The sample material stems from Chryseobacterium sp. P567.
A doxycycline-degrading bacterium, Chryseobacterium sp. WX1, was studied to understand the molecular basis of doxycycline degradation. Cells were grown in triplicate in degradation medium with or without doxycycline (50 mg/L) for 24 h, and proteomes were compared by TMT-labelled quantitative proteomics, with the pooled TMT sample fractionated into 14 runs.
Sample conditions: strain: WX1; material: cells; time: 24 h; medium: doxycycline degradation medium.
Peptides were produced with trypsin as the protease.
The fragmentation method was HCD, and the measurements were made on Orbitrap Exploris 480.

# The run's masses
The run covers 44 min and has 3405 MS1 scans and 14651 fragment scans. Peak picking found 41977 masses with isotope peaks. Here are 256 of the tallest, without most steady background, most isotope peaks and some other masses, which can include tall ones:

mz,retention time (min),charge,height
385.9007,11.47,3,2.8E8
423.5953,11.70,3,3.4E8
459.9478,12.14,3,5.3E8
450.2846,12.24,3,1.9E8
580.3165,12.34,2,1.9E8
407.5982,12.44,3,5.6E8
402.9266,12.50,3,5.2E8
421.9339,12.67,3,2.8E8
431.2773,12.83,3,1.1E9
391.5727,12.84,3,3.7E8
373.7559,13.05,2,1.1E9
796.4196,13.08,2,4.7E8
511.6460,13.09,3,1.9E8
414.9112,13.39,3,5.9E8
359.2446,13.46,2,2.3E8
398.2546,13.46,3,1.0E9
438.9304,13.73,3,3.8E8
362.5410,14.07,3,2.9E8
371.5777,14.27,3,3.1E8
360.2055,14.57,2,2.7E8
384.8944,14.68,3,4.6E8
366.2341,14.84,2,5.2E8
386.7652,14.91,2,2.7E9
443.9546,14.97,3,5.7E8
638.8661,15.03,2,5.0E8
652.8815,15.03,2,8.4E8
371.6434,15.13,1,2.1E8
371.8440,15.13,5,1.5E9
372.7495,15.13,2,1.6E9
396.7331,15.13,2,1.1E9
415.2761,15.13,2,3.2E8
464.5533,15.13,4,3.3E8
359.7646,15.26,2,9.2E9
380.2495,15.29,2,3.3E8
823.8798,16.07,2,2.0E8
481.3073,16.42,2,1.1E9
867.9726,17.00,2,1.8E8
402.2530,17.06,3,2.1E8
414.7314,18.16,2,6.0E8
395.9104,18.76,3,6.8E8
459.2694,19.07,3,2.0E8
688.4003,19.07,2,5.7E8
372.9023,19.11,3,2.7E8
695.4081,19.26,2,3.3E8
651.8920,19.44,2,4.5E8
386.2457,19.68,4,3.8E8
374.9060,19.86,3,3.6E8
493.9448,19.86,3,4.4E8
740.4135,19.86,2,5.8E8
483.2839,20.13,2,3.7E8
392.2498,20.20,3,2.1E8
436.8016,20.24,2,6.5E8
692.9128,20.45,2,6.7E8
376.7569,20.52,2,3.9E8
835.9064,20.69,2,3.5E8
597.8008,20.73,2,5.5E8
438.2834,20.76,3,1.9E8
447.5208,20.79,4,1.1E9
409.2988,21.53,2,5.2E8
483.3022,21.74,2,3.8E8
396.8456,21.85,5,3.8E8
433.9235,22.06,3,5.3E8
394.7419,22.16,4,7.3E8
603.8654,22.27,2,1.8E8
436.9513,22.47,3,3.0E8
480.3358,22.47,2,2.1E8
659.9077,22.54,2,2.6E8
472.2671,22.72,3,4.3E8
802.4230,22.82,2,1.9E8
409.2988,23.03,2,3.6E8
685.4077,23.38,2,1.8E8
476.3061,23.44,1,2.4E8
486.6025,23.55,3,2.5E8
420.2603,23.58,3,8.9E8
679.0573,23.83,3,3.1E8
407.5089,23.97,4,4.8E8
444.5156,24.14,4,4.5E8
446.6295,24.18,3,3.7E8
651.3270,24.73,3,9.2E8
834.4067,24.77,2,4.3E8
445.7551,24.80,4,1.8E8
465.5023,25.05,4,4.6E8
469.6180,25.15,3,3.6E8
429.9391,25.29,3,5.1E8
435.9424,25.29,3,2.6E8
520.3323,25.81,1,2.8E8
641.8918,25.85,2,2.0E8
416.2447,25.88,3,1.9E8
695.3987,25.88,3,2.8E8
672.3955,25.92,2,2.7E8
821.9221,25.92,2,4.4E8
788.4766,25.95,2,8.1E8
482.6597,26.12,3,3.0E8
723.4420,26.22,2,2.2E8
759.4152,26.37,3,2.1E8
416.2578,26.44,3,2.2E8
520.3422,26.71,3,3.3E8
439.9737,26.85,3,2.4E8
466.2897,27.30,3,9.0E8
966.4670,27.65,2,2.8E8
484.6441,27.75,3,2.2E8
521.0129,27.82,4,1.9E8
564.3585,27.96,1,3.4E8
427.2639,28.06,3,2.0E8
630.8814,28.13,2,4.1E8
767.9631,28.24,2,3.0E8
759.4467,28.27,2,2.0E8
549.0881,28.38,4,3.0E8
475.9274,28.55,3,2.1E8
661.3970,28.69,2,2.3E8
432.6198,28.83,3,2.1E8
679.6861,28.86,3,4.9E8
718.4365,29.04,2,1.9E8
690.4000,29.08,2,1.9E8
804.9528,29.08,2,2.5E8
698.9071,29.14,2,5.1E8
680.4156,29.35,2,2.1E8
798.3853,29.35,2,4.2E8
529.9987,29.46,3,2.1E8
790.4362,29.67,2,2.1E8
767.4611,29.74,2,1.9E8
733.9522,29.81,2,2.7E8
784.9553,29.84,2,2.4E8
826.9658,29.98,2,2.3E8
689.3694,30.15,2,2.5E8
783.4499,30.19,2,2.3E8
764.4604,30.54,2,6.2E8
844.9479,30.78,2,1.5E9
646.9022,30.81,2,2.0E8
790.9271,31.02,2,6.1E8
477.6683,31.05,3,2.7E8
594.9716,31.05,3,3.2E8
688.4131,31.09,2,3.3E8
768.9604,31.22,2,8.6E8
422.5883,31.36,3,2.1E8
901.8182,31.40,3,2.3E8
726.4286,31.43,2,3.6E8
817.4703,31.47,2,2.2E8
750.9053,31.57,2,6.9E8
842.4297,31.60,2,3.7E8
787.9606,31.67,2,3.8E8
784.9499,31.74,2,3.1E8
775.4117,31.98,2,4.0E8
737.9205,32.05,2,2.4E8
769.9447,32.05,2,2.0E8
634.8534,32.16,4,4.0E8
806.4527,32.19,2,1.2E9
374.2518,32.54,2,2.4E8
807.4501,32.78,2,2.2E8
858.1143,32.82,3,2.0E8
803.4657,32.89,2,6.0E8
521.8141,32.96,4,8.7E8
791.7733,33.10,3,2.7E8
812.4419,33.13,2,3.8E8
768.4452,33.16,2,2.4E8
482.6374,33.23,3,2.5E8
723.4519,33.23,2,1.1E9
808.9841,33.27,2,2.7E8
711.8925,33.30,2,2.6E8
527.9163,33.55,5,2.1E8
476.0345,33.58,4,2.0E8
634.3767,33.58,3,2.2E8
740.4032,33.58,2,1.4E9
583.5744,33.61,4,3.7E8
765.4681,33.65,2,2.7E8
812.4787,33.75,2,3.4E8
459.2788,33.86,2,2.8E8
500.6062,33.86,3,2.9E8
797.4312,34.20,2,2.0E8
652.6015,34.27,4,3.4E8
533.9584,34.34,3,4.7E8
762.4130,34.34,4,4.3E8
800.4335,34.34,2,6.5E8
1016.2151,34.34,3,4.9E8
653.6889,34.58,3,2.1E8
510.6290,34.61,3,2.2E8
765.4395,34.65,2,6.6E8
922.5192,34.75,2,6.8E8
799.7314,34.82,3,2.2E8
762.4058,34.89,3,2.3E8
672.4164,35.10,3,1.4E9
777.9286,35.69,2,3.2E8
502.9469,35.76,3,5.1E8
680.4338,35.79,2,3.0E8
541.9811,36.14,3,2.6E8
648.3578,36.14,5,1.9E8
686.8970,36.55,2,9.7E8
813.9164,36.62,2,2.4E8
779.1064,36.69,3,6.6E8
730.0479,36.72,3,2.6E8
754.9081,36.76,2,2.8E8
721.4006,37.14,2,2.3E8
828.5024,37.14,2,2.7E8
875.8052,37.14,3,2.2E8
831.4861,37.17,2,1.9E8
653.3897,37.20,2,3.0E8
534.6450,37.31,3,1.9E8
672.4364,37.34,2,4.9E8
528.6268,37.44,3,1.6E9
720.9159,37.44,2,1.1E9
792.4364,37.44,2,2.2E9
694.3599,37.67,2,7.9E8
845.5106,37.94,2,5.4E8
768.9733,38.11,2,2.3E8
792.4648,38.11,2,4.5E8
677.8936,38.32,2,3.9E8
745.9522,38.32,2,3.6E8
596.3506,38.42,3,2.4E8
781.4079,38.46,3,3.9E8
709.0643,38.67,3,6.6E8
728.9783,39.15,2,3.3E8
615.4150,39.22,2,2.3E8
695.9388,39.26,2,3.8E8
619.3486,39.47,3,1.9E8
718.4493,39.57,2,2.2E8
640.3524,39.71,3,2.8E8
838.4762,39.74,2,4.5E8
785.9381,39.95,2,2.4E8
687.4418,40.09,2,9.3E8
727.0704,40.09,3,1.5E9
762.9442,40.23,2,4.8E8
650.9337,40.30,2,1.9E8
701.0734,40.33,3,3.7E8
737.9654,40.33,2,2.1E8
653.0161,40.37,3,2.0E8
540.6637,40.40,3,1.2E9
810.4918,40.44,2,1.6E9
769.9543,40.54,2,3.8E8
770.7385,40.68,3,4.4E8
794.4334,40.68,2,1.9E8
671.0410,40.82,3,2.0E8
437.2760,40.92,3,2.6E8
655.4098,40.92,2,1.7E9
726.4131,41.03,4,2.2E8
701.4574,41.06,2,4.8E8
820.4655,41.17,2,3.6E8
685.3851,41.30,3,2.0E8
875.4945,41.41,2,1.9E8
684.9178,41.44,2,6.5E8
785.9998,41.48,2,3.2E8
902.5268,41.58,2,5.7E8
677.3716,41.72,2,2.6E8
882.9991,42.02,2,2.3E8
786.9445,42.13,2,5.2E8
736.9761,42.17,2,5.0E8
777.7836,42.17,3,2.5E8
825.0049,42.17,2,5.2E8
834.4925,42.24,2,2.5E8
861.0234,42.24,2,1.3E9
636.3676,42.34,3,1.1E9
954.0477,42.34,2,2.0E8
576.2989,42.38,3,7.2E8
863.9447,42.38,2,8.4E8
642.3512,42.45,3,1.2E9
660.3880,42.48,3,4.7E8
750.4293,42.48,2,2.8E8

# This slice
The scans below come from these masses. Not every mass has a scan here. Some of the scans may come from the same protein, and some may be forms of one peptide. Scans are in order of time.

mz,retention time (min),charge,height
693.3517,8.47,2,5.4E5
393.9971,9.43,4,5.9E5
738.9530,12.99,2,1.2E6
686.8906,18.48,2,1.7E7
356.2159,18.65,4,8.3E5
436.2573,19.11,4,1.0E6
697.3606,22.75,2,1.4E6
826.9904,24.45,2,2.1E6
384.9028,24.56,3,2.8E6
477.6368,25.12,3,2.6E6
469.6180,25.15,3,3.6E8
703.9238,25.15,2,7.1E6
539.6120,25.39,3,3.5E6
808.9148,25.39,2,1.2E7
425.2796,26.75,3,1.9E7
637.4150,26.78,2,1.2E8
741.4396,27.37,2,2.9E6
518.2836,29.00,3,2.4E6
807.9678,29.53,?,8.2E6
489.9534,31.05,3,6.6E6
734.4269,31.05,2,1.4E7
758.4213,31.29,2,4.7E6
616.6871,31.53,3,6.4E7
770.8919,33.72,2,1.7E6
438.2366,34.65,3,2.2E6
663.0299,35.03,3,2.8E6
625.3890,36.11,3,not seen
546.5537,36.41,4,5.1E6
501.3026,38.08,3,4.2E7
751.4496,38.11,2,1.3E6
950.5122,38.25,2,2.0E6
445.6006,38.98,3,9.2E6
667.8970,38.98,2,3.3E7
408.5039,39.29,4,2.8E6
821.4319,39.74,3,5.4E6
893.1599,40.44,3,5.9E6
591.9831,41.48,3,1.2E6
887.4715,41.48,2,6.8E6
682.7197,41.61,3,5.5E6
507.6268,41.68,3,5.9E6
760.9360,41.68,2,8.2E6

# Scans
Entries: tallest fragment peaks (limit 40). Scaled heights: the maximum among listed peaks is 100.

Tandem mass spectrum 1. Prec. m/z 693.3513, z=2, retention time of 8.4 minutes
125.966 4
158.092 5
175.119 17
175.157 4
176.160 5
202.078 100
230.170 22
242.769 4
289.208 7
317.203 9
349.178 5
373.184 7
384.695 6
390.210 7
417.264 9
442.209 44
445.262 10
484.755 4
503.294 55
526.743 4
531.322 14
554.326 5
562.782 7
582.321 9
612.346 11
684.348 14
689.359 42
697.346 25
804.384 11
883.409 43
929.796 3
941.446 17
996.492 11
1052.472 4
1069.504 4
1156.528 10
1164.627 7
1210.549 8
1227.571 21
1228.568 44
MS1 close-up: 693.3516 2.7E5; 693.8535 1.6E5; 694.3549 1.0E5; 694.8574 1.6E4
Peptide call: (tmt)-SQHDADIQSR
P(correct): 0.99
Source protein: Ribonuclease Y (rny, A0AAD0YZQ4, Chryseobacterium indologenes)
Interpreted peaks:
y1-17	158.092
y1	175.119
tag ion	230.170
a1	289.208
b1	317.203
y3-17	373.184
b5(2+)	384.695
y3	390.210
a2	417.264
b6(2+)	442.209
b2	445.262
y4	503.294
y9-17(2+)	526.743
a3	554.326
b8(2+)	562.782
b3	582.321
p-18(2+)	684.348
y6	689.359
b4	697.346
y7	804.384
b6	883.409
y8	941.446
b7	996.492
y9-17	1052.472
y9	1069.504

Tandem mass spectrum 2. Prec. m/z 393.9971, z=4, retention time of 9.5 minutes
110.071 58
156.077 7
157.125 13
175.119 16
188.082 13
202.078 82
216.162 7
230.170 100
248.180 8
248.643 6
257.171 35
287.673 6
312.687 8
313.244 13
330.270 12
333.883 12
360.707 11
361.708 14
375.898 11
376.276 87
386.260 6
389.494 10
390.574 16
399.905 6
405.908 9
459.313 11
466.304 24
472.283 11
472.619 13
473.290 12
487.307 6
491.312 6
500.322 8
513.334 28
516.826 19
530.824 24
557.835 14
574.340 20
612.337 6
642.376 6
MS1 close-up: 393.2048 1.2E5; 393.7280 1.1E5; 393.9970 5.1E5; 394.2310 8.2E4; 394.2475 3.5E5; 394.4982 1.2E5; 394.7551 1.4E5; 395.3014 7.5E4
Peptide call: TK(tmt)DK(tmt)EHK(tmt)
P(correct): 0.99
Source protein: Ribonuclease Y (rny, A0AAD0YZQ4, Chryseobacterium indologenes)
Interpreted peaks:
imm(H)	110.071
tag ion	230.170
y2(2+)	257.171
b3(2+)	287.673
y3-18(2+)	312.687
y4(3+)	333.883
y1	376.276
p-18(4+)	389.494
b6(3+)	399.905
b2	459.313
b4(2+)	466.304
int. K(tmt)D	473.290
int. K(tmt)E	487.307
y6(3+)	491.312
y4(2+)	500.322
y2	513.334
b5(2+)	530.824
y5(2+)	557.835
b3	574.340
y3	642.376

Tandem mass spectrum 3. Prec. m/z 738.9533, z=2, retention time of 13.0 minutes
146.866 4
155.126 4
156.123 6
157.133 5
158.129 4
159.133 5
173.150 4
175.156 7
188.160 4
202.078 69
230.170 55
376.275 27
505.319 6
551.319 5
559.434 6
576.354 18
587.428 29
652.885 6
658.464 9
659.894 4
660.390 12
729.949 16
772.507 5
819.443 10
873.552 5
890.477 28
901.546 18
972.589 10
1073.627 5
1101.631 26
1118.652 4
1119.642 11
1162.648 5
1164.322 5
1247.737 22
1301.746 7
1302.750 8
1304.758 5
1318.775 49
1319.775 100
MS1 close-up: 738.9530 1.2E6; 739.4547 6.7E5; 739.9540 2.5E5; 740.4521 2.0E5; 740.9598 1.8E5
Peptide call: (tmt)-K(tmt)NAEAEK(tmt)
P(correct): 0.65
Source protein: Uncharacterized protein (EU348_19525, A0A411DSA9, Chryseobacterium indologenes), if the peptide is right
Interpreted peaks:
tag ion	230.170
y1	376.275
y2	505.319
b6(2+)	551.319
a1	559.434
y3	576.354
b1	587.428
p-18(2+)	729.949
b3	772.507
a4	873.552
y6	890.477
b4	901.546
b5	972.589
a6	1073.627
b6	1101.631

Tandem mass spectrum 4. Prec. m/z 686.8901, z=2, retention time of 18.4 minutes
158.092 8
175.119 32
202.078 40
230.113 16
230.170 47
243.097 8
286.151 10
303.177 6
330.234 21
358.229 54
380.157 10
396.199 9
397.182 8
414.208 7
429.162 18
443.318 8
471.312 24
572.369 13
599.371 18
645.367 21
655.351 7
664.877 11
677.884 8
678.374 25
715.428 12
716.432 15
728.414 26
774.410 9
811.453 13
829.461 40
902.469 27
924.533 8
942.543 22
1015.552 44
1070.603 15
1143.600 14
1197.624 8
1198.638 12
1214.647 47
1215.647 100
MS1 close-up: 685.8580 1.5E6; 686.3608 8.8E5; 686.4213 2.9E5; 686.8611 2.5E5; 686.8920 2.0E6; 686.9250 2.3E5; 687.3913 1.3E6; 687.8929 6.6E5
Peptide call: (tmt)-QIQETIQQR
P(correct): 0.99
Source protein: Glutamyl-tRNA reductase (hemA, A0A411DRM1, Chryseobacterium indologenes)
Interpreted peaks:
y1-17	158.092
y1	175.119
tag ion	230.170
y2-17	286.151
y2	303.177
a1	330.234
b1	358.229
y3-17	414.208
a2	443.318
b2	471.312
b3	599.371
y5	645.367
p-18(2+)	677.884
p-17(2+)	678.374
b4	728.414
y6	774.410
b5-18	811.453
b5	829.461
y7	902.469
b6-18	924.533
b6	942.543
y8	1015.552
b7	1070.603

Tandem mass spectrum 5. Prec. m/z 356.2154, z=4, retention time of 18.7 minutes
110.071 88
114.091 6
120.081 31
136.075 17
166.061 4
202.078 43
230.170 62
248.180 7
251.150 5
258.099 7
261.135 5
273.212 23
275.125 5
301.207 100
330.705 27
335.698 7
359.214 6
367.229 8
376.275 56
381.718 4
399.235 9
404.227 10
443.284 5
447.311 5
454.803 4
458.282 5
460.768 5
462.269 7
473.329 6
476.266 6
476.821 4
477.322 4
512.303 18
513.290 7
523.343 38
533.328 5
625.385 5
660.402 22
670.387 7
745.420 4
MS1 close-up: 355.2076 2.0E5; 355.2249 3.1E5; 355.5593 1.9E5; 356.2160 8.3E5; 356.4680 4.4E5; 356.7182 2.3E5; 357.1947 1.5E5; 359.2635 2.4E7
Peptide call: (tmt)-APNIHHFK(tmt)
P(correct): 0.99
Source protein: Glutamyl-tRNA reductase (hemA, A0A411DRM1, Chryseobacterium indologenes)
Interpreted peaks:
imm(H)	110.071
imm(F)	120.081
tag ion	230.170
int. IH	251.150
a1	273.212
int. HH	275.125
b1	301.207
y3(2+)	330.705
y1	376.275
y4(2+)	399.235
b3	512.303
y2	523.343
b4	625.385
y3	660.402
b5-17	745.420

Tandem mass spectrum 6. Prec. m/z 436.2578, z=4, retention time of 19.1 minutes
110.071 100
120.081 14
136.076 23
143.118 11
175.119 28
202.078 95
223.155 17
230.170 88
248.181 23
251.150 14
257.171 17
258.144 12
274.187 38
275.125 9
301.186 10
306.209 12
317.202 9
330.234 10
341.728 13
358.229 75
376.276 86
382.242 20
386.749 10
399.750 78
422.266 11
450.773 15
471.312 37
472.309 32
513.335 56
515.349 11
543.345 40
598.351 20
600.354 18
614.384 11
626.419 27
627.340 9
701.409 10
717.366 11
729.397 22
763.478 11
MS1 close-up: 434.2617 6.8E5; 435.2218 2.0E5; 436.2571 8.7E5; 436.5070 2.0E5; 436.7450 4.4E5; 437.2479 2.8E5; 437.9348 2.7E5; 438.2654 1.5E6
Peptide call: (tmt)-QLEEIHHIHK(tmt)
P(correct): 0.99
Source protein: 4-hydroxy-tetrahydrodipicolinate reductase (dapB, A0A411DQU4, Chryseobacterium indologenes)
Interpreted peaks:
imm(H)	110.071
int. IH-28	223.155
tag ion	230.170
int. IH	251.150
y2(2+)	257.171
int. HH	275.125
a1	330.234
b1	358.229
y1	376.276
y4(2+)	382.242
y5(2+)	450.773
b2	471.312
y2	513.335
b3	600.354
y3	626.419
a4	701.409
b4	729.397
y4	763.478

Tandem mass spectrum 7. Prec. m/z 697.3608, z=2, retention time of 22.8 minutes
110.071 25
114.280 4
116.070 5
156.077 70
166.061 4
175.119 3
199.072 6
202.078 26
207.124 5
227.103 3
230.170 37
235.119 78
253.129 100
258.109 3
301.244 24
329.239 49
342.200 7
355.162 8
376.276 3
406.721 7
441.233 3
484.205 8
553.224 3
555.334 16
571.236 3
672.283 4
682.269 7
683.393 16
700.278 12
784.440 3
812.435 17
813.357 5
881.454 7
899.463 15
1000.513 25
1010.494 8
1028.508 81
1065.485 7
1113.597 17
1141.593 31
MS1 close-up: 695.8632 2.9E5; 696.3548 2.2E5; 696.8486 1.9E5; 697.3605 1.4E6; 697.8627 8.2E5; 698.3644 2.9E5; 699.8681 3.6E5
Peptide call: (tmt)-VPEQESELPH
P(correct): 0.99
Source protein: Ribonuclease Y (rny, A0AAD0YZQ4, Chryseobacterium indologenes)
Interpreted peaks:
imm(H)	110.071
y1	156.077
int. PE	227.103
tag ion	230.170
y2-18	235.119
y2	253.129
int. EQ	258.109
a1	301.244
b1	329.239
int. PEQ	355.162
int. PEQE	484.205
b3	555.334
int. PEQES	571.236
b4	683.393
int. PEQESE	700.278
a5	784.440
b5	812.435
b6-18	881.454
b6	899.463
a7	1000.513
b7-18	1010.494
b7	1028.508
y9	1065.485
a8	1113.597
b8	1141.593

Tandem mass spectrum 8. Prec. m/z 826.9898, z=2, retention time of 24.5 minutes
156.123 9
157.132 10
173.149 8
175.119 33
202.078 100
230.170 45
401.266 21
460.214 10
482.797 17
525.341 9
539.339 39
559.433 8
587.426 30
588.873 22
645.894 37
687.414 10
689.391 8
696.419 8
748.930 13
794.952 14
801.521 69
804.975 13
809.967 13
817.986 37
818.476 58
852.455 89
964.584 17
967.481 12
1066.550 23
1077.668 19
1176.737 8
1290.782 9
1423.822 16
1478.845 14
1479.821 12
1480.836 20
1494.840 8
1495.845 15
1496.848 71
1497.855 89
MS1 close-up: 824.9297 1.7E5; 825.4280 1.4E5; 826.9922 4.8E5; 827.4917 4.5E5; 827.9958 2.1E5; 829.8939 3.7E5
Peptide call: (tmt)-K(tmt)VDYIVNTSR
P(correct): 0.99
Source protein: Monooxygenase (EG352_03900, A0AAD1DTP1, Chryseobacterium indologenes)
Interpreted peaks:
y1	175.119
tag ion	230.170
y4-17	460.214
b5(2+)	539.339
a1	559.433
b1	587.426
b6(2+)	588.873
b7(2+)	645.894
b8-18(2+)	687.414
y6	689.391
b8(2+)	696.419
b3	801.521
p-18(2+)	817.986
p-17(2+)	818.476
y7	852.455
b4	964.584
y8	967.481
y9	1066.550
b5	1077.668
b6	1176.737
b7	1290.782

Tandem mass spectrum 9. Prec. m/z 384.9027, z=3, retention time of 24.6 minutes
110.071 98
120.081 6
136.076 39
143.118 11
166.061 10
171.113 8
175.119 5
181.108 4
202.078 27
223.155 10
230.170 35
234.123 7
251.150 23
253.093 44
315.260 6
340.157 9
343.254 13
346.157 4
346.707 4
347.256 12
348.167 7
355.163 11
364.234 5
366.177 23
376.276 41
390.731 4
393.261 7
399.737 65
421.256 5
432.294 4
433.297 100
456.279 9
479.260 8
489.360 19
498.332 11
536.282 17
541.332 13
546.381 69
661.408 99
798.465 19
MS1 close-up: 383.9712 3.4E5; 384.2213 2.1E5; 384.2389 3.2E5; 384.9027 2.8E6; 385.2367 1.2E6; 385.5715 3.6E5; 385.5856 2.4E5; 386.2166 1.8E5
Peptide call: AGLLHDIGK(tmt)
P(correct): 0.99
Source protein: Ribonuclease Y (rny, A0AAD0YZQ4, Chryseobacterium indologenes)
Interpreted peaks:
imm(H)	110.071
int. GL-28	143.118
int. GL	171.113
int. LH-28	223.155
tag ion	230.170
int. LH	251.150
int. HD	253.093
int. LLH	364.234
int. LHD	366.177
y1	376.276
y5-18(2+)	390.731
y5(2+)	399.737
int. GLLH	421.256
y2	433.297
y6(2+)	456.279
int. LLHD	479.260
y8(2+)	541.332
y3	546.381
y4	661.408
y5	798.465

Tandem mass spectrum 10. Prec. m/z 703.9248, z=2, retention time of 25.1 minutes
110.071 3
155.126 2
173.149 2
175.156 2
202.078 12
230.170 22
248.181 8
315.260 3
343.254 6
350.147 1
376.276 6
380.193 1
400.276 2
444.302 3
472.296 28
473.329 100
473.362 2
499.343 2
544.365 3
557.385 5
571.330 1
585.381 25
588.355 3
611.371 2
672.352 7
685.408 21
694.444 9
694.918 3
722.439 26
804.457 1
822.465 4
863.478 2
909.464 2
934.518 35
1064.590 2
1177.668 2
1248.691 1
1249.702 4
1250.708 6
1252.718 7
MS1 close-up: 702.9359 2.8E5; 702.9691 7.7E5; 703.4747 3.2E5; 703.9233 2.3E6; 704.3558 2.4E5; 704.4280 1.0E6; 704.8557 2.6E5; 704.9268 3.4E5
Peptide call: (tmt)-LEIHPDPK(tmt)
P(correct): 0.99
Source protein: Thiazole synthase (thiG, A0ABM8K790, Chryseobacterium gambrini)
Interpreted peaks:
imm(H)	110.071
tag ion	230.170
a1	315.260
b1	343.254
int. HPD	350.147
y1	376.276
int. EIH	380.193
a2	444.302
b2	472.296
y2	473.329
a3	557.385
y3-17	571.330
b3	585.381
y3	588.355
y4	685.408
a4	694.444
p-18(2+)	694.918
b4	722.439
y5-18	804.457
y5	822.465
b6	934.518
y7	1064.590

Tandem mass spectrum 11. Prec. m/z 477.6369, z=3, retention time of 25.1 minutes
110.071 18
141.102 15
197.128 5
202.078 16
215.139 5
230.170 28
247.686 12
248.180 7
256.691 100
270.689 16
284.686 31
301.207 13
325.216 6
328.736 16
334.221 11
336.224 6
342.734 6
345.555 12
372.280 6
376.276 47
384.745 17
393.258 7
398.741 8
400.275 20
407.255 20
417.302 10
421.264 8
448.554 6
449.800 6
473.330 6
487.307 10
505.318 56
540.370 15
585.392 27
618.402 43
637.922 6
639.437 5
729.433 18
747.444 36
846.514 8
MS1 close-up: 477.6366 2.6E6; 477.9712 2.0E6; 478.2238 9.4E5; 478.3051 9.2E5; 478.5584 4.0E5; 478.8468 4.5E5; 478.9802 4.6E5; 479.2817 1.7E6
Peptide call: (tmt)-LIEVEIEK(tmt)
P(correct): 0.80
Source protein: Uncharacterized protein (EU348_06635, A0A411DKI9, Chryseobacterium indologenes), if the peptide is right
Interpreted peaks:
tag ion	230.170
y1	376.276
y2-18	487.307
y2	505.318
y3	618.402
y4-18	729.433
y4	747.444
y5	846.514

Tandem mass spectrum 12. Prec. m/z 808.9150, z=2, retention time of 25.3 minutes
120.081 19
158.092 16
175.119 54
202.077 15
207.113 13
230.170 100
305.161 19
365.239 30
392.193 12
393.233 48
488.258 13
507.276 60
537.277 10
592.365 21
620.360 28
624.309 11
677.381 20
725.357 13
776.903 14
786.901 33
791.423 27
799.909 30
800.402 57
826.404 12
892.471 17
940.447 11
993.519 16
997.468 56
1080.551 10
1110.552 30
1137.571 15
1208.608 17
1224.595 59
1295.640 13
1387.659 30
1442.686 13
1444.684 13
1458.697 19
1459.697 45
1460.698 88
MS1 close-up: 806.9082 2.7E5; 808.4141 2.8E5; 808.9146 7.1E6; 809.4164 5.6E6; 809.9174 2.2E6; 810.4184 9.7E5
Peptide call: (tmt)-YNLGNTTSGASFR
P(correct): 0.99
Source protein: T9SS type A sorting domain-containing protein (EU348_02115, A0A411DI31, Chryseobacterium indologenes)
Interpreted peaks:
imm(F)	120.081
y1-17	158.092
y1	175.119
tag ion	230.170
y2-17	305.161
a1	365.239
y3-17	392.193
b1	393.233
b2	507.276
y5	537.277
a3	592.365
b3	620.360
y6	624.309
b4	677.381
y7	725.357
b5	791.423
p-18(2+)	799.909
p-17(2+)	800.402
y8	826.404
b6	892.471
y9	940.447
b7	993.519
y10	997.468
b8	1080.551
y11	1110.552
b9	1137.571
b10	1208.608
y12	1224.595
b11	1295.640

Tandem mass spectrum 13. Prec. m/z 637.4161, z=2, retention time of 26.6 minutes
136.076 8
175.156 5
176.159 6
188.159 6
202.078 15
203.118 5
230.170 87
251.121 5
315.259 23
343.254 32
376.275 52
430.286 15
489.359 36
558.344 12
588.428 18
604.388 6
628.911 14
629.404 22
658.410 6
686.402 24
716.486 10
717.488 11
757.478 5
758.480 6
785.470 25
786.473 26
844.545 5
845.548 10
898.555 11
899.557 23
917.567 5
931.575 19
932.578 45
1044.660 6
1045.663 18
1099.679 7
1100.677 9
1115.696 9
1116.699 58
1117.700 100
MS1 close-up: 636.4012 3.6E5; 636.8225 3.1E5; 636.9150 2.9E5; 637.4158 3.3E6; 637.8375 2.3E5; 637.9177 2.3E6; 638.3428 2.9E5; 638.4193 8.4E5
Peptide call: (tmt)-LSQQVIK(tmt)
P(correct): 0.99
Source protein: Valine--tRNA ligase (valS, A0A1N7QT13, Chryseobacterium gambrini)
Interpreted peaks:
tag ion	230.170
a1	315.259
b1	343.254
y1	376.275
b2	430.286
y2	489.359
b3	558.344
y3	588.428
a4	658.410
b4	686.402
y4	716.486
a5	757.478
b5	785.470
y5	844.545
b6	898.555
y6	931.575

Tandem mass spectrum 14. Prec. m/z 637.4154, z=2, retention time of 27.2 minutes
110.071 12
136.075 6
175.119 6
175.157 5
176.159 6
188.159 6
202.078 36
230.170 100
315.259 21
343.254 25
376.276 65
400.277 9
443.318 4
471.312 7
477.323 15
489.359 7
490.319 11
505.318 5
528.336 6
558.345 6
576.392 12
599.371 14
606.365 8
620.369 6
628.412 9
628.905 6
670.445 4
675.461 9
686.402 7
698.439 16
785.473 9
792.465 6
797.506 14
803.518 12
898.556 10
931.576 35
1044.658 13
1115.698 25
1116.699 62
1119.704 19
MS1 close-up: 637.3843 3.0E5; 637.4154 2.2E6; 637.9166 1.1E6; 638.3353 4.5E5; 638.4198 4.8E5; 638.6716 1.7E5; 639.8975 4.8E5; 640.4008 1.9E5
The same precursor as scan 13. The peaks in common include that scan's b1, b3, b4, b5, b6, y1, y2 and y6.
Peptide call: (tmt)-LSQQVIK(tmt)
P(correct): 0.80
Runners-up: (tmt)-LQSQVIK(tmt) (prob. 0.10)
The order of two neighbouring residues is in doubt.
Source protein: Valine--tRNA ligase (valS, A0A1N7QT13, Chryseobacterium gambrini), if the peptide is right
Interpreted peaks (best match):
tag ion	230.170
a1	315.259
b1	343.254
y1	376.276
y2	489.359
b3	558.345
p-18(2+)	628.412
p-17(2+)	628.905
b4	686.402
b5	785.473
b6	898.556
y6	931.576

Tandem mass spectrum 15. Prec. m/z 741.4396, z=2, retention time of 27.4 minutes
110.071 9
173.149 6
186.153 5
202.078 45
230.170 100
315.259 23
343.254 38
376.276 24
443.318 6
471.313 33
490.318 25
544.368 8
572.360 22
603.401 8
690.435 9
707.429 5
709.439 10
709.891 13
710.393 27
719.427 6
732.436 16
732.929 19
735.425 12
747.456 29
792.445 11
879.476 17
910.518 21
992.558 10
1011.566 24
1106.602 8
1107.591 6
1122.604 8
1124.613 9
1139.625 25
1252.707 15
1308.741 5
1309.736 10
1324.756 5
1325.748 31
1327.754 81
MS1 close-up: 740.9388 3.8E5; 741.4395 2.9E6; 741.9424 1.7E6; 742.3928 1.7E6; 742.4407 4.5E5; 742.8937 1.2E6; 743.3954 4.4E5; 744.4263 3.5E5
Peptide call: (tmt)-LQTYGSINK(tmt)
P(correct): 0.99
Source protein: Patatin (EU348_19140, A0A411DS57, Chryseobacterium indologenes)
Interpreted peaks:
tag ion	230.170
a1	315.259
b1	343.254
y1	376.276
a2	443.318
b2	471.313
y2	490.318
a3	544.368
b3	572.360
y3	603.401
y4	690.435
a4	707.429
p-18(2+)	732.436
p-17(2+)	732.929
b4	735.425
y5	747.456
b5	792.445
b6	879.476
y6	910.518
b7	992.558
y7	1011.566
b8	1106.602
y8-17	1122.604
y8	1139.625

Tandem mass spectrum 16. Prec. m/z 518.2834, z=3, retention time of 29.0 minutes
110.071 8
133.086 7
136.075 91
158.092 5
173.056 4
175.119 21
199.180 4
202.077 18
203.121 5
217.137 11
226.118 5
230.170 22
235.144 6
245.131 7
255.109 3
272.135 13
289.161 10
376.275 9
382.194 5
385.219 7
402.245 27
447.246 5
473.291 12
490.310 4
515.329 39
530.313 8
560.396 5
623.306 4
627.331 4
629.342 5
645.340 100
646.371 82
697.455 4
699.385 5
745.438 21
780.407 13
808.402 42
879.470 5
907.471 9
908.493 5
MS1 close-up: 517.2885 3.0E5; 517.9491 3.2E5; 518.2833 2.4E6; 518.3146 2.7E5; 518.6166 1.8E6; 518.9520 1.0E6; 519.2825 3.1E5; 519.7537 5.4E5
Peptide call: K(tmt)DGDYVMLLNR
P(correct): 0.55
Runners-up: (tmt)-KDGDYVMLLNR (prob. 0.40)
Positional isomers that this scan does not fully resolve.
Source protein: Histidine kinase (EU348_11355, A0A411DMZ9, Chryseobacterium indologenes)
Interpreted peaks (best match):
imm(Y)	136.075
y1-17	158.092
int. DG	173.056
y1	175.119
int. ML-28	217.137
tag ion	230.170
int. ML	245.131
y2-17	272.135
y2	289.161
y3-17	385.219
y3	402.245
b2	473.291
y4	515.329
b3	530.313
b4-18	627.331
y5-17	629.342
b4	645.340
y5	646.371
y6	745.438
a5	780.407
b5	808.402
b6	907.471
y7	908.493

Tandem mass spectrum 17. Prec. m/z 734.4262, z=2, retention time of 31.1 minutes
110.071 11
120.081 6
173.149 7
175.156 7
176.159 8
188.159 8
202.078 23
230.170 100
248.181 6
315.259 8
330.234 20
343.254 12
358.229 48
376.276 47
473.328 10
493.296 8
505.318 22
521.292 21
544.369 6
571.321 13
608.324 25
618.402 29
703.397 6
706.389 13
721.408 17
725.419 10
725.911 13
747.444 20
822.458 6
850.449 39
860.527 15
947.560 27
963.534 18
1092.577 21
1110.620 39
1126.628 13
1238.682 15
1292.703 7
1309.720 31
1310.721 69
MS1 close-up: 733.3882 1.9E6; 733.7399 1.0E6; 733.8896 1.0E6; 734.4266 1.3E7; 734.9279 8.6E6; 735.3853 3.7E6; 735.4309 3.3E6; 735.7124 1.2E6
Peptide call: (tmt)-QYSLELEK(tmt)
P(correct): 0.99
Source protein: Alkaline phosphatase family protein (EU348_18275, A0A411DU18, Chryseobacterium indologenes)
Interpreted peaks:
tag ion	230.170
a1	330.234
b1	358.229
y1	376.276
a2	493.296
y2	505.318
b2	521.292
b3	608.324
y3	618.402
b4-18	703.397
b4	721.408
p-18(2+)	725.419
p-17(2+)	725.911
y4	747.444
a5	822.458
b5	850.449
y5	860.527
y6	947.560
b6	963.534
b7	1092.577
y7	1110.620

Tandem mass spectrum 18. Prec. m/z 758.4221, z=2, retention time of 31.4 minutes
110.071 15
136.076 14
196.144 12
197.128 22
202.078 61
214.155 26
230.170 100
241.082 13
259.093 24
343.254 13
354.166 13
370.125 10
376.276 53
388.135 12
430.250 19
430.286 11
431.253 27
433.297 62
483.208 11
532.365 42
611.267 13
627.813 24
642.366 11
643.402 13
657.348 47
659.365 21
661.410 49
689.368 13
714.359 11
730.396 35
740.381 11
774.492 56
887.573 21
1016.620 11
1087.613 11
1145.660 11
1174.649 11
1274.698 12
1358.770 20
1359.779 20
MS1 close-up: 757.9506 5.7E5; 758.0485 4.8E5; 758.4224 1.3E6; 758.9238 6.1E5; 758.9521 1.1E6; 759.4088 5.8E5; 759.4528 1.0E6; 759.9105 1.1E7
Peptide call: QIEEEIIEVGK(tmt)
P(correct): 0.90
Source protein: Ribonuclease Y (rny, A0AAD0YZQ4, Chryseobacterium indologenes)
Interpreted peaks:
a2	214.155
tag ion	230.170
int. EE-18	241.082
int. EE	259.093
b3-17	354.166
int. EEE-18	370.125
y1	376.276
int. EEE	388.135
y2	433.297
b4-17	483.208
y3	532.365
b5-18	611.267
y4-18	643.402
y4	661.410
y5	774.492
y6	887.573
y7	1016.620
y8	1145.660
y9	1274.698

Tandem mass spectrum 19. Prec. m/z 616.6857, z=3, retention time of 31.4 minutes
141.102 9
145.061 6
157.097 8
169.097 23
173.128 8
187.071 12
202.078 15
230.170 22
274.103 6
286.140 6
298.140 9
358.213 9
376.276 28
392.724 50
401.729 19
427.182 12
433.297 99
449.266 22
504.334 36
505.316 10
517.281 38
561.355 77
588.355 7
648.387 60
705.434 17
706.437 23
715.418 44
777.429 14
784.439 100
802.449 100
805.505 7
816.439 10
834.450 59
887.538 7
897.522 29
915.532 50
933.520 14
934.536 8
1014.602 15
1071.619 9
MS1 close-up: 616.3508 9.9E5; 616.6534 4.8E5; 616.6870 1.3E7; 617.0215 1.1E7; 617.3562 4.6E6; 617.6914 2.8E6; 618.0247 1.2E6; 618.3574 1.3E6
Peptide call: (tmt)-TGEVVSIVGESGAGK(tmt)
P(correct): 0.99
Source protein: Lipoprotein ABC transporter ATP-binding protein (AOB46_10835, A0A0N0ZVU5, Chryseobacterium indologenes)
Interpreted peaks:
int. SG	145.061
int. VG	157.097
int. GE	187.071
tag ion	230.170
int. GES	274.103
int. GEV	286.140
y1	376.276
y2	433.297
y3	504.334
b3	517.281
y4	561.355
y5	648.387
b5	715.418
y6	777.429
b6-18	784.439
b6	802.449
y7-18	816.439
y7	834.450
a7	887.538
b7-18	897.522
b7	915.532
y8	933.520
b8	1014.602
b9	1071.619

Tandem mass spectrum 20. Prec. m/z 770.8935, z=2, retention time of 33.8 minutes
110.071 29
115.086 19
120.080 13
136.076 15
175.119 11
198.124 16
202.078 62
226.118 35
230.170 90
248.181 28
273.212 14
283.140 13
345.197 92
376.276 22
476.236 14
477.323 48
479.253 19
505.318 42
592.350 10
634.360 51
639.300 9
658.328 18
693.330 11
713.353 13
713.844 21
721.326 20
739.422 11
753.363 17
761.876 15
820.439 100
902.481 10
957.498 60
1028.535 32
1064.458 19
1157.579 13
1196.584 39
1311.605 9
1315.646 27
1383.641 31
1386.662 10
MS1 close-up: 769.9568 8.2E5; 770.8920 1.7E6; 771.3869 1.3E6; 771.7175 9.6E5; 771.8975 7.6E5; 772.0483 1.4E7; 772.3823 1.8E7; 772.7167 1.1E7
Peptide call: (tmt)-N(deam)MYYFDTK(tmt)
P(correct): 0.99
Source protein: Histidine kinase (EU348_11355, A0A411DMZ9, Chryseobacterium indologenes)
Interpreted peaks:
imm(F)	120.080
imm(Y)	136.076
tag ion	230.170
b1	345.197
y1	376.276
b2	476.236
y2	477.323
y3	592.350
b3	639.300
y4	739.422
y5	902.481
b6	1064.458
y7	1196.584

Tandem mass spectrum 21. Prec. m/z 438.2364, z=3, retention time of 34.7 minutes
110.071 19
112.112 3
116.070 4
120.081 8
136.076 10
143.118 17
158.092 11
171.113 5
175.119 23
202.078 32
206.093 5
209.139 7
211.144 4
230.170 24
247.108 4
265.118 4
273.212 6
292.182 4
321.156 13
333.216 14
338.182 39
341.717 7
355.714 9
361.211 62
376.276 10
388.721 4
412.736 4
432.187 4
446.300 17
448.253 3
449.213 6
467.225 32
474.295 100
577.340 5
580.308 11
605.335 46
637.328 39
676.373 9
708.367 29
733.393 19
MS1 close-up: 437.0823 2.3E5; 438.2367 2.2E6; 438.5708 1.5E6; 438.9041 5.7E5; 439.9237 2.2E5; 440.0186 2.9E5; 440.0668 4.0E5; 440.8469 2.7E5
Peptide call: (tmt)-MIMAGLEYR
P(correct): 0.99
Source protein: Valine--tRNA ligase (valS, A0A1N7QT13, Chryseobacterium gambrini)
Interpreted peaks:
imm(Y)	136.076
int. GL-28	143.118
y1-17	158.092
int. GL	171.113
y1	175.119
tag ion	230.170
y2-17	321.156
a1	333.216
y2	338.182
b1	361.211
a2	446.300
y3-18	449.213
y3	467.225
b2	474.295
a3	577.340
y4	580.308
b3	605.335
y5	637.328
b4	676.373
y6	708.367
b5	733.393

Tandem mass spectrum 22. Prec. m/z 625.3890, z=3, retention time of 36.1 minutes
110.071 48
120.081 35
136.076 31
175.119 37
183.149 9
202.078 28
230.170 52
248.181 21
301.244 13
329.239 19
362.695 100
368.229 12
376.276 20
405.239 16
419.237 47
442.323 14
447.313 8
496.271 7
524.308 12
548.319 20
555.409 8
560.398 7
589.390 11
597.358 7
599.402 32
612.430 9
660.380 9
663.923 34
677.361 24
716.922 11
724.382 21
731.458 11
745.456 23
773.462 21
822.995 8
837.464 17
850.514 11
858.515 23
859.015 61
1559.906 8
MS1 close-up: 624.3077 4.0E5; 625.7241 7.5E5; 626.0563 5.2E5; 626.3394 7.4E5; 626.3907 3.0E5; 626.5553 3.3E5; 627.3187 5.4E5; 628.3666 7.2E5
Peptide call: unknown

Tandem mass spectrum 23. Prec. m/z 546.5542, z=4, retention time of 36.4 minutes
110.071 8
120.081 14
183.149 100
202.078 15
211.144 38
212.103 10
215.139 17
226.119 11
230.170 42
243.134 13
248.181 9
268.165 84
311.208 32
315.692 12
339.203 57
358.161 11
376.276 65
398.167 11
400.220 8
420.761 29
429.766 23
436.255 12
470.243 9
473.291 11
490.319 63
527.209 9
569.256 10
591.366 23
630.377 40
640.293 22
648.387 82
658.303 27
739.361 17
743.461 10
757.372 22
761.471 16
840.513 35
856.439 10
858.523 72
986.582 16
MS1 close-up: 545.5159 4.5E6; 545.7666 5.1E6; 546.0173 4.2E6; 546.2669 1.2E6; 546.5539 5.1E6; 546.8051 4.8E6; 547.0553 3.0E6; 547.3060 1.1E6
Peptide call: LEDAGTAVVMPLGAPIGTNK(tmt)
P(correct): 0.99
Source protein: Thiazole synthase (thiG, A0ABM8K790, Chryseobacterium gambrini)
Interpreted peaks:
int. PL-28	183.149
int. PL	211.144
a2	215.139
int. GAP	226.119
tag ion	230.170
b2	243.134
int. PLG	268.165
y4-18(2+)	315.692
int. PLGA	339.203
b3	358.161
y1	376.276
y6-18(2+)	420.761
y6(2+)	429.766
int. PLGAP	436.255
y2-17	473.291
y2	490.319
b6-18	569.256
y3	591.366
y4-18	630.377
b7-18	640.293
y4	648.387
b7	658.303
b8-18	739.361
y5-18	743.461
b8	757.372
y5	761.471
y6-18	840.513
b9	856.439
y6	858.523
y8	986.582

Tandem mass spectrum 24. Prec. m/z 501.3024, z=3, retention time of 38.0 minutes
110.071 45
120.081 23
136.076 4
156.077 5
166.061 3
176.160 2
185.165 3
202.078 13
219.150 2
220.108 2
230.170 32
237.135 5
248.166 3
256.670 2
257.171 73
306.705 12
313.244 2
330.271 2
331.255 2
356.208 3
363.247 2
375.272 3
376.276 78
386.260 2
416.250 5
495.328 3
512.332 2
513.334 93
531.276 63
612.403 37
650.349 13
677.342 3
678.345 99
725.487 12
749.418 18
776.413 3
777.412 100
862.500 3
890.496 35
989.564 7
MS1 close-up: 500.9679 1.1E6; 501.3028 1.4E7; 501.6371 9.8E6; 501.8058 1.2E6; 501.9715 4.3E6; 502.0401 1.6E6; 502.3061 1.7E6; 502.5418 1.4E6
Peptide call: (tmt)-WDFVIVHK(tmt)
P(correct): 0.99
Source protein: Peptidase S24-like (SAMN05421785_11065, A0A1N7QBD5, Chryseobacterium gambrini)
Interpreted peaks:
imm(H)	110.071
imm(F)	120.081
tag ion	230.170
int. VH	237.135
y2(2+)	257.171
y3(2+)	306.705
y4(2+)	363.247
y1	376.276
b1	416.250
y2-18	495.328
y2	513.334
b2	531.276
y3	612.403
a3	650.349
b3	678.345
y4	725.487
a4	749.418
b4	777.412
a5	862.500
b5	890.496
b6	989.564

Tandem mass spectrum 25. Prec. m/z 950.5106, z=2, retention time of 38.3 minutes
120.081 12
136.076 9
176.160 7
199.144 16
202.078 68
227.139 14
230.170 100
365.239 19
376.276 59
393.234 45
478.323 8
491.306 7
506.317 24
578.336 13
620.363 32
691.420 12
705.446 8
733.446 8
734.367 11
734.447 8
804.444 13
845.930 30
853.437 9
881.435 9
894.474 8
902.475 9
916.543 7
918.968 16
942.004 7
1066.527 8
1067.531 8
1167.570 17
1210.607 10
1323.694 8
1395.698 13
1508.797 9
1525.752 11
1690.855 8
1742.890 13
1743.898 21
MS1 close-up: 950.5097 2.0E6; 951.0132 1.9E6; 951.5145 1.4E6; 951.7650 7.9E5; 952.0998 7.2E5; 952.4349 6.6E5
Peptide call: (tmt)-YINITDMELSDK(tmt)
P(correct): 0.99
Source protein: Glutamyl-tRNA reductase (hemA, A0A411DRM1, Chryseobacterium indologenes)
Interpreted peaks:
imm(Y)	136.076
tag ion	230.170
a1	365.239
y1	376.276
b1	393.234
a2	478.323
y2	491.306
b2	506.317
y3	578.336
b3	620.363
y4	691.420
a4	705.446
b4	733.446
p-17(2+)	942.004
y7	1066.527
y7+i	1067.531
y8	1167.570

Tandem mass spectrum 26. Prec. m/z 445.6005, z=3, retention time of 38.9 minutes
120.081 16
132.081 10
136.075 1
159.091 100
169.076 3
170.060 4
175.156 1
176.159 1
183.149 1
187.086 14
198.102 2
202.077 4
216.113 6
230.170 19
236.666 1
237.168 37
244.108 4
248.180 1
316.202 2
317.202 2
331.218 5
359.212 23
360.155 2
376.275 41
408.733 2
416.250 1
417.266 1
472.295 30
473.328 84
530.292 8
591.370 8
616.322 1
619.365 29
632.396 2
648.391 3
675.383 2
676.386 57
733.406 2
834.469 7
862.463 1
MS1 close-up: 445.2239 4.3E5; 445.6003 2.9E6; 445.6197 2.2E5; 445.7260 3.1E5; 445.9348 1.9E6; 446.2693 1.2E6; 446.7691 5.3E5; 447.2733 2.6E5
Peptide call: (tmt)-ELFGWPK(tmt)
P(correct): 0.99
Source protein: (Fe-S)-binding protein (EU348_13325, A0A411DP28, Chryseobacterium indologenes)
Interpreted peaks:
imm(F)	120.081
imm(W)	159.091
int. GW-28	216.113
tag ion	230.170
y2(2+)	237.168
int. GW	244.108
a1	331.218
b1	359.212
y1	376.275
b2	472.295
y2	473.328
a3	591.370
b3	619.365
a4	648.391
b4	676.386
a5	834.469
b5	862.463

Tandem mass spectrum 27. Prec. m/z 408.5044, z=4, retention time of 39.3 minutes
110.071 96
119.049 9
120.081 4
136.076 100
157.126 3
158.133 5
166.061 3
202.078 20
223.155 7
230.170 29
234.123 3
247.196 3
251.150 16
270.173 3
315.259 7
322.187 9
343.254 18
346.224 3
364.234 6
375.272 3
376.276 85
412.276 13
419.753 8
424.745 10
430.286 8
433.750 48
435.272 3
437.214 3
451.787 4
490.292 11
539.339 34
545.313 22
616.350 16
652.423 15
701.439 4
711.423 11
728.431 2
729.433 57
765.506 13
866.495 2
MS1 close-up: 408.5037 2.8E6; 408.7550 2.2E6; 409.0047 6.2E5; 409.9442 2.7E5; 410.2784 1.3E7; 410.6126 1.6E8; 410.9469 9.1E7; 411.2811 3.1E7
Peptide call: (tmt)-ISDALHLIYK(tmt)
P(correct): 0.99
Source protein: Valine--tRNA ligase (valS, A0A1N7QT13, Chryseobacterium gambrini)
Interpreted peaks:
imm(H)	110.071
imm(Y)	136.076
int. LH-28	223.155
tag ion	230.170
int. LH	251.150
y2(2+)	270.173
a1	315.259
int. ALH	322.187
b1	343.254
int. LHL	364.234
y1	376.276
b2-18	412.276
b6-18(2+)	424.745
b2	430.286
b6(2+)	433.750
int. ALHL	435.272
int. DALH	437.214
y5(2+)	451.787
b7(2+)	490.292
y2	539.339
b3	545.313
b4	616.350
y3	652.423
a5	701.439
b5-18	711.423
b5	729.433
y4	765.506
b6	866.495

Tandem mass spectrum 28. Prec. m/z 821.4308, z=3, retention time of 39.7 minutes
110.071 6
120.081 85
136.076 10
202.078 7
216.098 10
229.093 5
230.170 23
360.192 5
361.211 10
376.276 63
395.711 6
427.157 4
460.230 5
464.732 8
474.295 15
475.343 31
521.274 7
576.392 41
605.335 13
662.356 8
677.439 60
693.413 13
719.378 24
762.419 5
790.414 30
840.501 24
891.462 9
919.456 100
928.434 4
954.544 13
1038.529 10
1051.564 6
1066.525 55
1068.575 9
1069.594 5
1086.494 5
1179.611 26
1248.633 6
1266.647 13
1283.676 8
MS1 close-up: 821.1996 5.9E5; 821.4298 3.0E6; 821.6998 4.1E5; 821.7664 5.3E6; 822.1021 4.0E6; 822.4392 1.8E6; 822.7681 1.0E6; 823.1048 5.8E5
Peptide call: (tmt)-MIMGGAEFLSQNNYTTVK(tmt)
P(correct): 0.99
Source protein: DUF4595 domain-containing protein (EU348_03610, A0A411DIX2, Chryseobacterium indologenes)
Interpreted peaks:
imm(F)	120.081
imm(Y)	136.076
int. SQ	216.098
int. NN	229.093
tag ion	230.170
b1	361.211
y1	376.276
b2	474.295
y2	475.343
y3	576.392
b3	605.335
b4	662.356
y4	677.439
b5	719.378
a6	762.419
b6	790.414
y5	840.501
a7	891.462
b7	919.456
y6	954.544
a8	1038.529
b8	1066.525
b9	1179.611
b10-18	1248.633
b10	1266.647
y9	1283.676

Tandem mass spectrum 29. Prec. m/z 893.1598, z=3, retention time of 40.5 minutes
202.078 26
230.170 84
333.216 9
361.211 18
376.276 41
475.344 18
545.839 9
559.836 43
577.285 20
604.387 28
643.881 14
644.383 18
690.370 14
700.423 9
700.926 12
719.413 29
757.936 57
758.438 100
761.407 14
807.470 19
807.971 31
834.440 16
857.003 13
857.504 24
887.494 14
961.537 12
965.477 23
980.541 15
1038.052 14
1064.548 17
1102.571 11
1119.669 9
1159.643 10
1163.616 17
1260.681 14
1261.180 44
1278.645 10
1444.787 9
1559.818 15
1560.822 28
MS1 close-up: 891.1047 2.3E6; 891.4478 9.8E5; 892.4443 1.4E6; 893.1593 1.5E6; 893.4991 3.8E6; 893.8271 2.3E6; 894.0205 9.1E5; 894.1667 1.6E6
Peptide call: (tmt)-MSEIAK(tmt)PALDVVMDDEVK(tmt)
P(correct): 0.99
Source protein: Valine--tRNA ligase (valS, A0A1N7QT13, Chryseobacterium gambrini)
Interpreted peaks:
tag ion	230.170
a1	333.216
b1	361.211
y1	376.276
y2	475.344
b6(2+)	559.836
b3	577.285
y3	604.387
b8(2+)	643.881
b8(2+)+i	644.383
b4	690.370
b9(2+)	700.423
b9(2+)+i	700.926
y4	719.413
b10(2+)	757.936
b10(2+)+i	758.438
b5	761.407
b11(2+)	807.470
b11(2+)+i	807.971
y5	834.440
b12(2+)	857.003
b12(2+)+i	857.504
p-17(3+)	887.494
y6	965.477
y7	1064.548
y8	1163.616
y9	1278.645
y12	1559.818
y12+i	1560.822

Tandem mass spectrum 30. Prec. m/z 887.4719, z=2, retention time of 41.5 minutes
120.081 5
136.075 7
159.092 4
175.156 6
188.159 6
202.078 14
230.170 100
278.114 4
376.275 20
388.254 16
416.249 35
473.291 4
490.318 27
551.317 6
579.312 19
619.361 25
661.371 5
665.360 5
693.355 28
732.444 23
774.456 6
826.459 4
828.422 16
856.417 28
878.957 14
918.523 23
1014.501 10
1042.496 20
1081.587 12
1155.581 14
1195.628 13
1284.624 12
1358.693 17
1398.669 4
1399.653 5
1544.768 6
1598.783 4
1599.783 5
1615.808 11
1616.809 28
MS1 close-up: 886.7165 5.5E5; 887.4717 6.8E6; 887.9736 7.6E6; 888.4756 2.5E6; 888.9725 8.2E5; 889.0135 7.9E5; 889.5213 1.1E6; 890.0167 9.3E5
Peptide call: (tmt)-WYNYWLENK(tmt)
P(correct): 0.99
Source protein: Valine--tRNA ligase (valS, A0A1N7QT13, Chryseobacterium gambrini)
Interpreted peaks:
imm(Y)	136.075
imm(W)	159.092
tag ion	230.170
int. YN	278.114
y1	376.275
a1	388.254
b1	416.249
y2-17	473.291
y2	490.318
a2	551.317
b2	579.312
y3	619.361
a3	665.360
b3	693.355
y4	732.444
a4	828.422
b4	856.417
p-17(2+)	878.957
y5	918.523
a5	1014.501
b5	1042.496
y6	1081.587
b6	1155.581
y7	1195.628
b7	1284.624
y8	1358.693
b8	1398.669

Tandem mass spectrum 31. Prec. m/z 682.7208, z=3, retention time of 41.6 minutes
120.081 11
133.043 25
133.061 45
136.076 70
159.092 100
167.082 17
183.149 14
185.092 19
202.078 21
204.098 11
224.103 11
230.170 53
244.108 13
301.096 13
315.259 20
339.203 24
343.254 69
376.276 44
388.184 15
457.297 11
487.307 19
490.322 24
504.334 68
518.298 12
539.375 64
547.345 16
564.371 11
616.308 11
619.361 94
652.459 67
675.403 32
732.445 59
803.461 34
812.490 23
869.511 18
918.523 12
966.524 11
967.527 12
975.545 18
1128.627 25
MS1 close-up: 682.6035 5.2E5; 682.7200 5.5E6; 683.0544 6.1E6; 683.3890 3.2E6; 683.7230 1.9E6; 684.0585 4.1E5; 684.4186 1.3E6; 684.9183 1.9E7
Peptide call: (tmt)-IPVIC(cam)GTTGWLDQK(tmt)
P(correct): 0.99
Source protein: 4-hydroxy-tetrahydrodipicolinate reductase (dapB, A0A411DQU4, Chryseobacterium indologenes)
Interpreted peaks:
imm(C(cam))	133.043
imm(W)	159.092
tag ion	230.170
int. GW	244.108
a1	315.259
b1	343.254
y1	376.276
y2-17	487.307
y2	504.334
b3	539.375
y3	619.361
b4	652.459
y4	732.445
b5	812.490
b6	869.511
y5	918.523
y6	975.545
b9	1128.627

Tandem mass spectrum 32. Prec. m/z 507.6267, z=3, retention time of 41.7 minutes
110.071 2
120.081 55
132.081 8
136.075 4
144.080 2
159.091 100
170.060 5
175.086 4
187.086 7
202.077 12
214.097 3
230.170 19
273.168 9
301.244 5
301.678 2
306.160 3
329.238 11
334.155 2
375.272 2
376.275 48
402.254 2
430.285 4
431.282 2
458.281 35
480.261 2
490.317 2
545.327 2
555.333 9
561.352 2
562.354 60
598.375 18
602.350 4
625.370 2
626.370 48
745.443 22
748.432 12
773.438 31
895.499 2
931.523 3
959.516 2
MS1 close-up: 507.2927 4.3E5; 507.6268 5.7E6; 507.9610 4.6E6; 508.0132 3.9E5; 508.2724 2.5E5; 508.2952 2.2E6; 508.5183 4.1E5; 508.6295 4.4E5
Peptide call: (tmt)-VEPAFWWK(tmt)
P(correct): 0.99
Source protein: Alpha-amlyase (EU348_09385, A0A411DLZ1, Chryseobacterium indologenes)
Interpreted peaks:
imm(F)	120.081
imm(W)	159.091
tag ion	230.170
y2-17(2+)	273.168
a1	301.244
int. FW-28	306.160
b1	329.238
int. FW	334.155
y1	376.275
a2	430.285
b2	458.281
y2-17	545.327
b3	555.333
y2	562.354
a4	598.375
b4	626.370
a5	745.443
y3	748.432
b5	773.438
y4	895.499
a6	931.523
b6	959.516

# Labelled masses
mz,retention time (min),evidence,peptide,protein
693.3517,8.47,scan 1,(tmt)-SQHDADIQSR,rny
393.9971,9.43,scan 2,TK(tmt)DK(tmt)EHK(tmt),rny
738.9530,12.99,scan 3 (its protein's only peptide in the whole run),(tmt)-K(tmt)NAEAEK(tmt) (uncertain),"Uncharacterized protein (A0A411DSA9), if the peptide is right (rests on one peptide)"
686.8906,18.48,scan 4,(tmt)-QIQETIQQR,hemA
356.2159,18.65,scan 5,(tmt)-APNIHHFK(tmt),hemA
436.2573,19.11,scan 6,(tmt)-QLEEIHHIHK(tmt),dapB
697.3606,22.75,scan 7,(tmt)-VPEQESELPH,rny
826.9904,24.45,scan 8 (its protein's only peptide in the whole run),(tmt)-K(tmt)VDYIVNTSR,Monooxygenase (A0AAD1DTP1) (rests on one peptide)
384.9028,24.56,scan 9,AGLLHDIGK(tmt),rny
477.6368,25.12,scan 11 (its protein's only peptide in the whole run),(tmt)-LIEVEIEK(tmt) (uncertain),"Uncharacterized protein (A0A411DKI9), if the peptide is right (rests on one peptide)"
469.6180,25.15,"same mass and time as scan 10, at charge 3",(tmt)-LEIHPDPK(tmt),thiG
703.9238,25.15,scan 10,(tmt)-LEIHPDPK(tmt),thiG
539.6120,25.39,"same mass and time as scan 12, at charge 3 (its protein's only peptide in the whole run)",(tmt)-YNLGNTTSGASFR,T9SS type A sorting domain-containing protein (A0A411DI31) (rests on one peptide)
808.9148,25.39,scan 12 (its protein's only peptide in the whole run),(tmt)-YNLGNTTSGASFR,T9SS type A sorting domain-containing protein (A0A411DI31) (rests on one peptide)
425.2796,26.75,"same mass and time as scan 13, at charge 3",(tmt)-LSQQVIK(tmt),valS
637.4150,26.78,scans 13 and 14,(tmt)-LSQQVIK(tmt),valS
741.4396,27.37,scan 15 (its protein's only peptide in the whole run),(tmt)-LQTYGSINK(tmt),Patatin (A0A411DS57) (rests on one peptide)
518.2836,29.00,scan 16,K(tmt)DGDYVMLLNR (site uncertain),Histidine kinase (A0A411DMZ9)
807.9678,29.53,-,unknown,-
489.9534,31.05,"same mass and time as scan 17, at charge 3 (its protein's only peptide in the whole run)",(tmt)-QYSLELEK(tmt),Alkaline phosphatase family protein (A0A411DU18) (rests on one peptide)
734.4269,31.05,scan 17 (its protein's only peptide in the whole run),(tmt)-QYSLELEK(tmt),Alkaline phosphatase family protein (A0A411DU18) (rests on one peptide)
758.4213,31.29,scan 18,QIEEEIIEVGK(tmt),rny
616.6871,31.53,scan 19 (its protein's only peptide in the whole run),(tmt)-TGEVVSIVGESGAGK(tmt),Lipoprotein ABC transporter ATP-binding protein (A0A0N0ZVU5) (rests on one peptide)
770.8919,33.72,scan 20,(tmt)-N(deam)MYYFDTK(tmt),Histidine kinase (A0A411DMZ9)
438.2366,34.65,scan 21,(tmt)-MIMAGLEYR,valS
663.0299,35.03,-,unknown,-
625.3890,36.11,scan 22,unknown,-
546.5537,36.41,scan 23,LEDAGTAVVMPLGAPIGTNK(tmt),thiG
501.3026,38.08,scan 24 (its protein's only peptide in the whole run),(tmt)-WDFVIVHK(tmt),Peptidase S24-like (A0A1N7QBD5) (rests on one peptide)
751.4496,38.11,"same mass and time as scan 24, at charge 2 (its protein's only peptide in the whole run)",(tmt)-WDFVIVHK(tmt),Peptidase S24-like (A0A1N7QBD5) (rests on one peptide)
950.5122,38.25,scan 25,(tmt)-YINITDMELSDK(tmt),hemA
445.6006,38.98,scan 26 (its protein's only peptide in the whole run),(tmt)-ELFGWPK(tmt),(Fe-S)-binding protein (A0A411DP28) (rests on one peptide)
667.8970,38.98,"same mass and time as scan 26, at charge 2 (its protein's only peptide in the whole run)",(tmt)-ELFGWPK(tmt),(Fe-S)-binding protein (A0A411DP28) (rests on one peptide)
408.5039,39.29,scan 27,(tmt)-ISDALHLIYK(tmt),valS
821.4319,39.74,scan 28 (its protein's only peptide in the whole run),(tmt)-MIMGGAEFLSQNNYTTVK(tmt),DUF4595 domain-containing protein (A0A411DIX2) (rests on one peptide)
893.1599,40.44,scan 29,(tmt)-MSEIAK(tmt)PALDVVMDDEVK(tmt),valS
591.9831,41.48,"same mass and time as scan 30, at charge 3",(tmt)-WYNYWLENK(tmt),valS
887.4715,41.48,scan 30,(tmt)-WYNYWLENK(tmt),valS
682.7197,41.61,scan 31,(tmt)-IPVIC(cam)GTTGWLDQK(tmt),dapB
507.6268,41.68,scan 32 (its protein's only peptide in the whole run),(tmt)-VEPAFWWK(tmt),Alpha-amlyase (A0A411DLZ1) (rests on one peptide)
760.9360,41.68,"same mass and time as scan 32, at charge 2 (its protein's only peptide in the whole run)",(tmt)-VEPAFWWK(tmt),Alpha-amlyase (A0A411DLZ1) (rests on one peptide)

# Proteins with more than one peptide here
- Scans 1, 2, 7, 9 and 18: 5 peptides of Ribonuclease Y (rny, A0AAD0YZQ4, Chryseobacterium indologenes). These scans cover residues 73-82, 93-99, 296-306 and 366-384 of its 522 residues.
- Scans 4, 5 and 25: 3 peptides of Glutamyl-tRNA reductase (hemA, A0A411DRM1, Chryseobacterium indologenes). These scans cover residues 307-315, 343-350 and 370-381 of its 424 residues.
- Scans 6 and 31: 2 peptides of 4-hydroxy-tetrahydrodipicolinate reductase (dapB, A0A411DQU4, Chryseobacterium indologenes). These scans cover residues 66-79 and 126-135 of its 233 residues.
- Scans 10 and 23: 2 peptides of Thiazole synthase (thiG, A0ABM8K790, Chryseobacterium gambrini). These scans cover residues 100-107 and 144-163 of its 258 residues.
- Scans 13, 21, 27, 29 and 30: 5 peptides of Valine--tRNA ligase (valS, A0A1N7QT13, Chryseobacterium gambrini). These scans cover residues 16-24, 149-155, 367-384, 510-518 and 641-650 of its 876 residues. Scan 14 may belong here too.
- Scans 16 and 20: 2 peptides of Histidine kinase (EU348_11355, A0A411DMZ9, Chryseobacterium indologenes). These scans cover residues 151-158 and 196-206 of its 220 residues.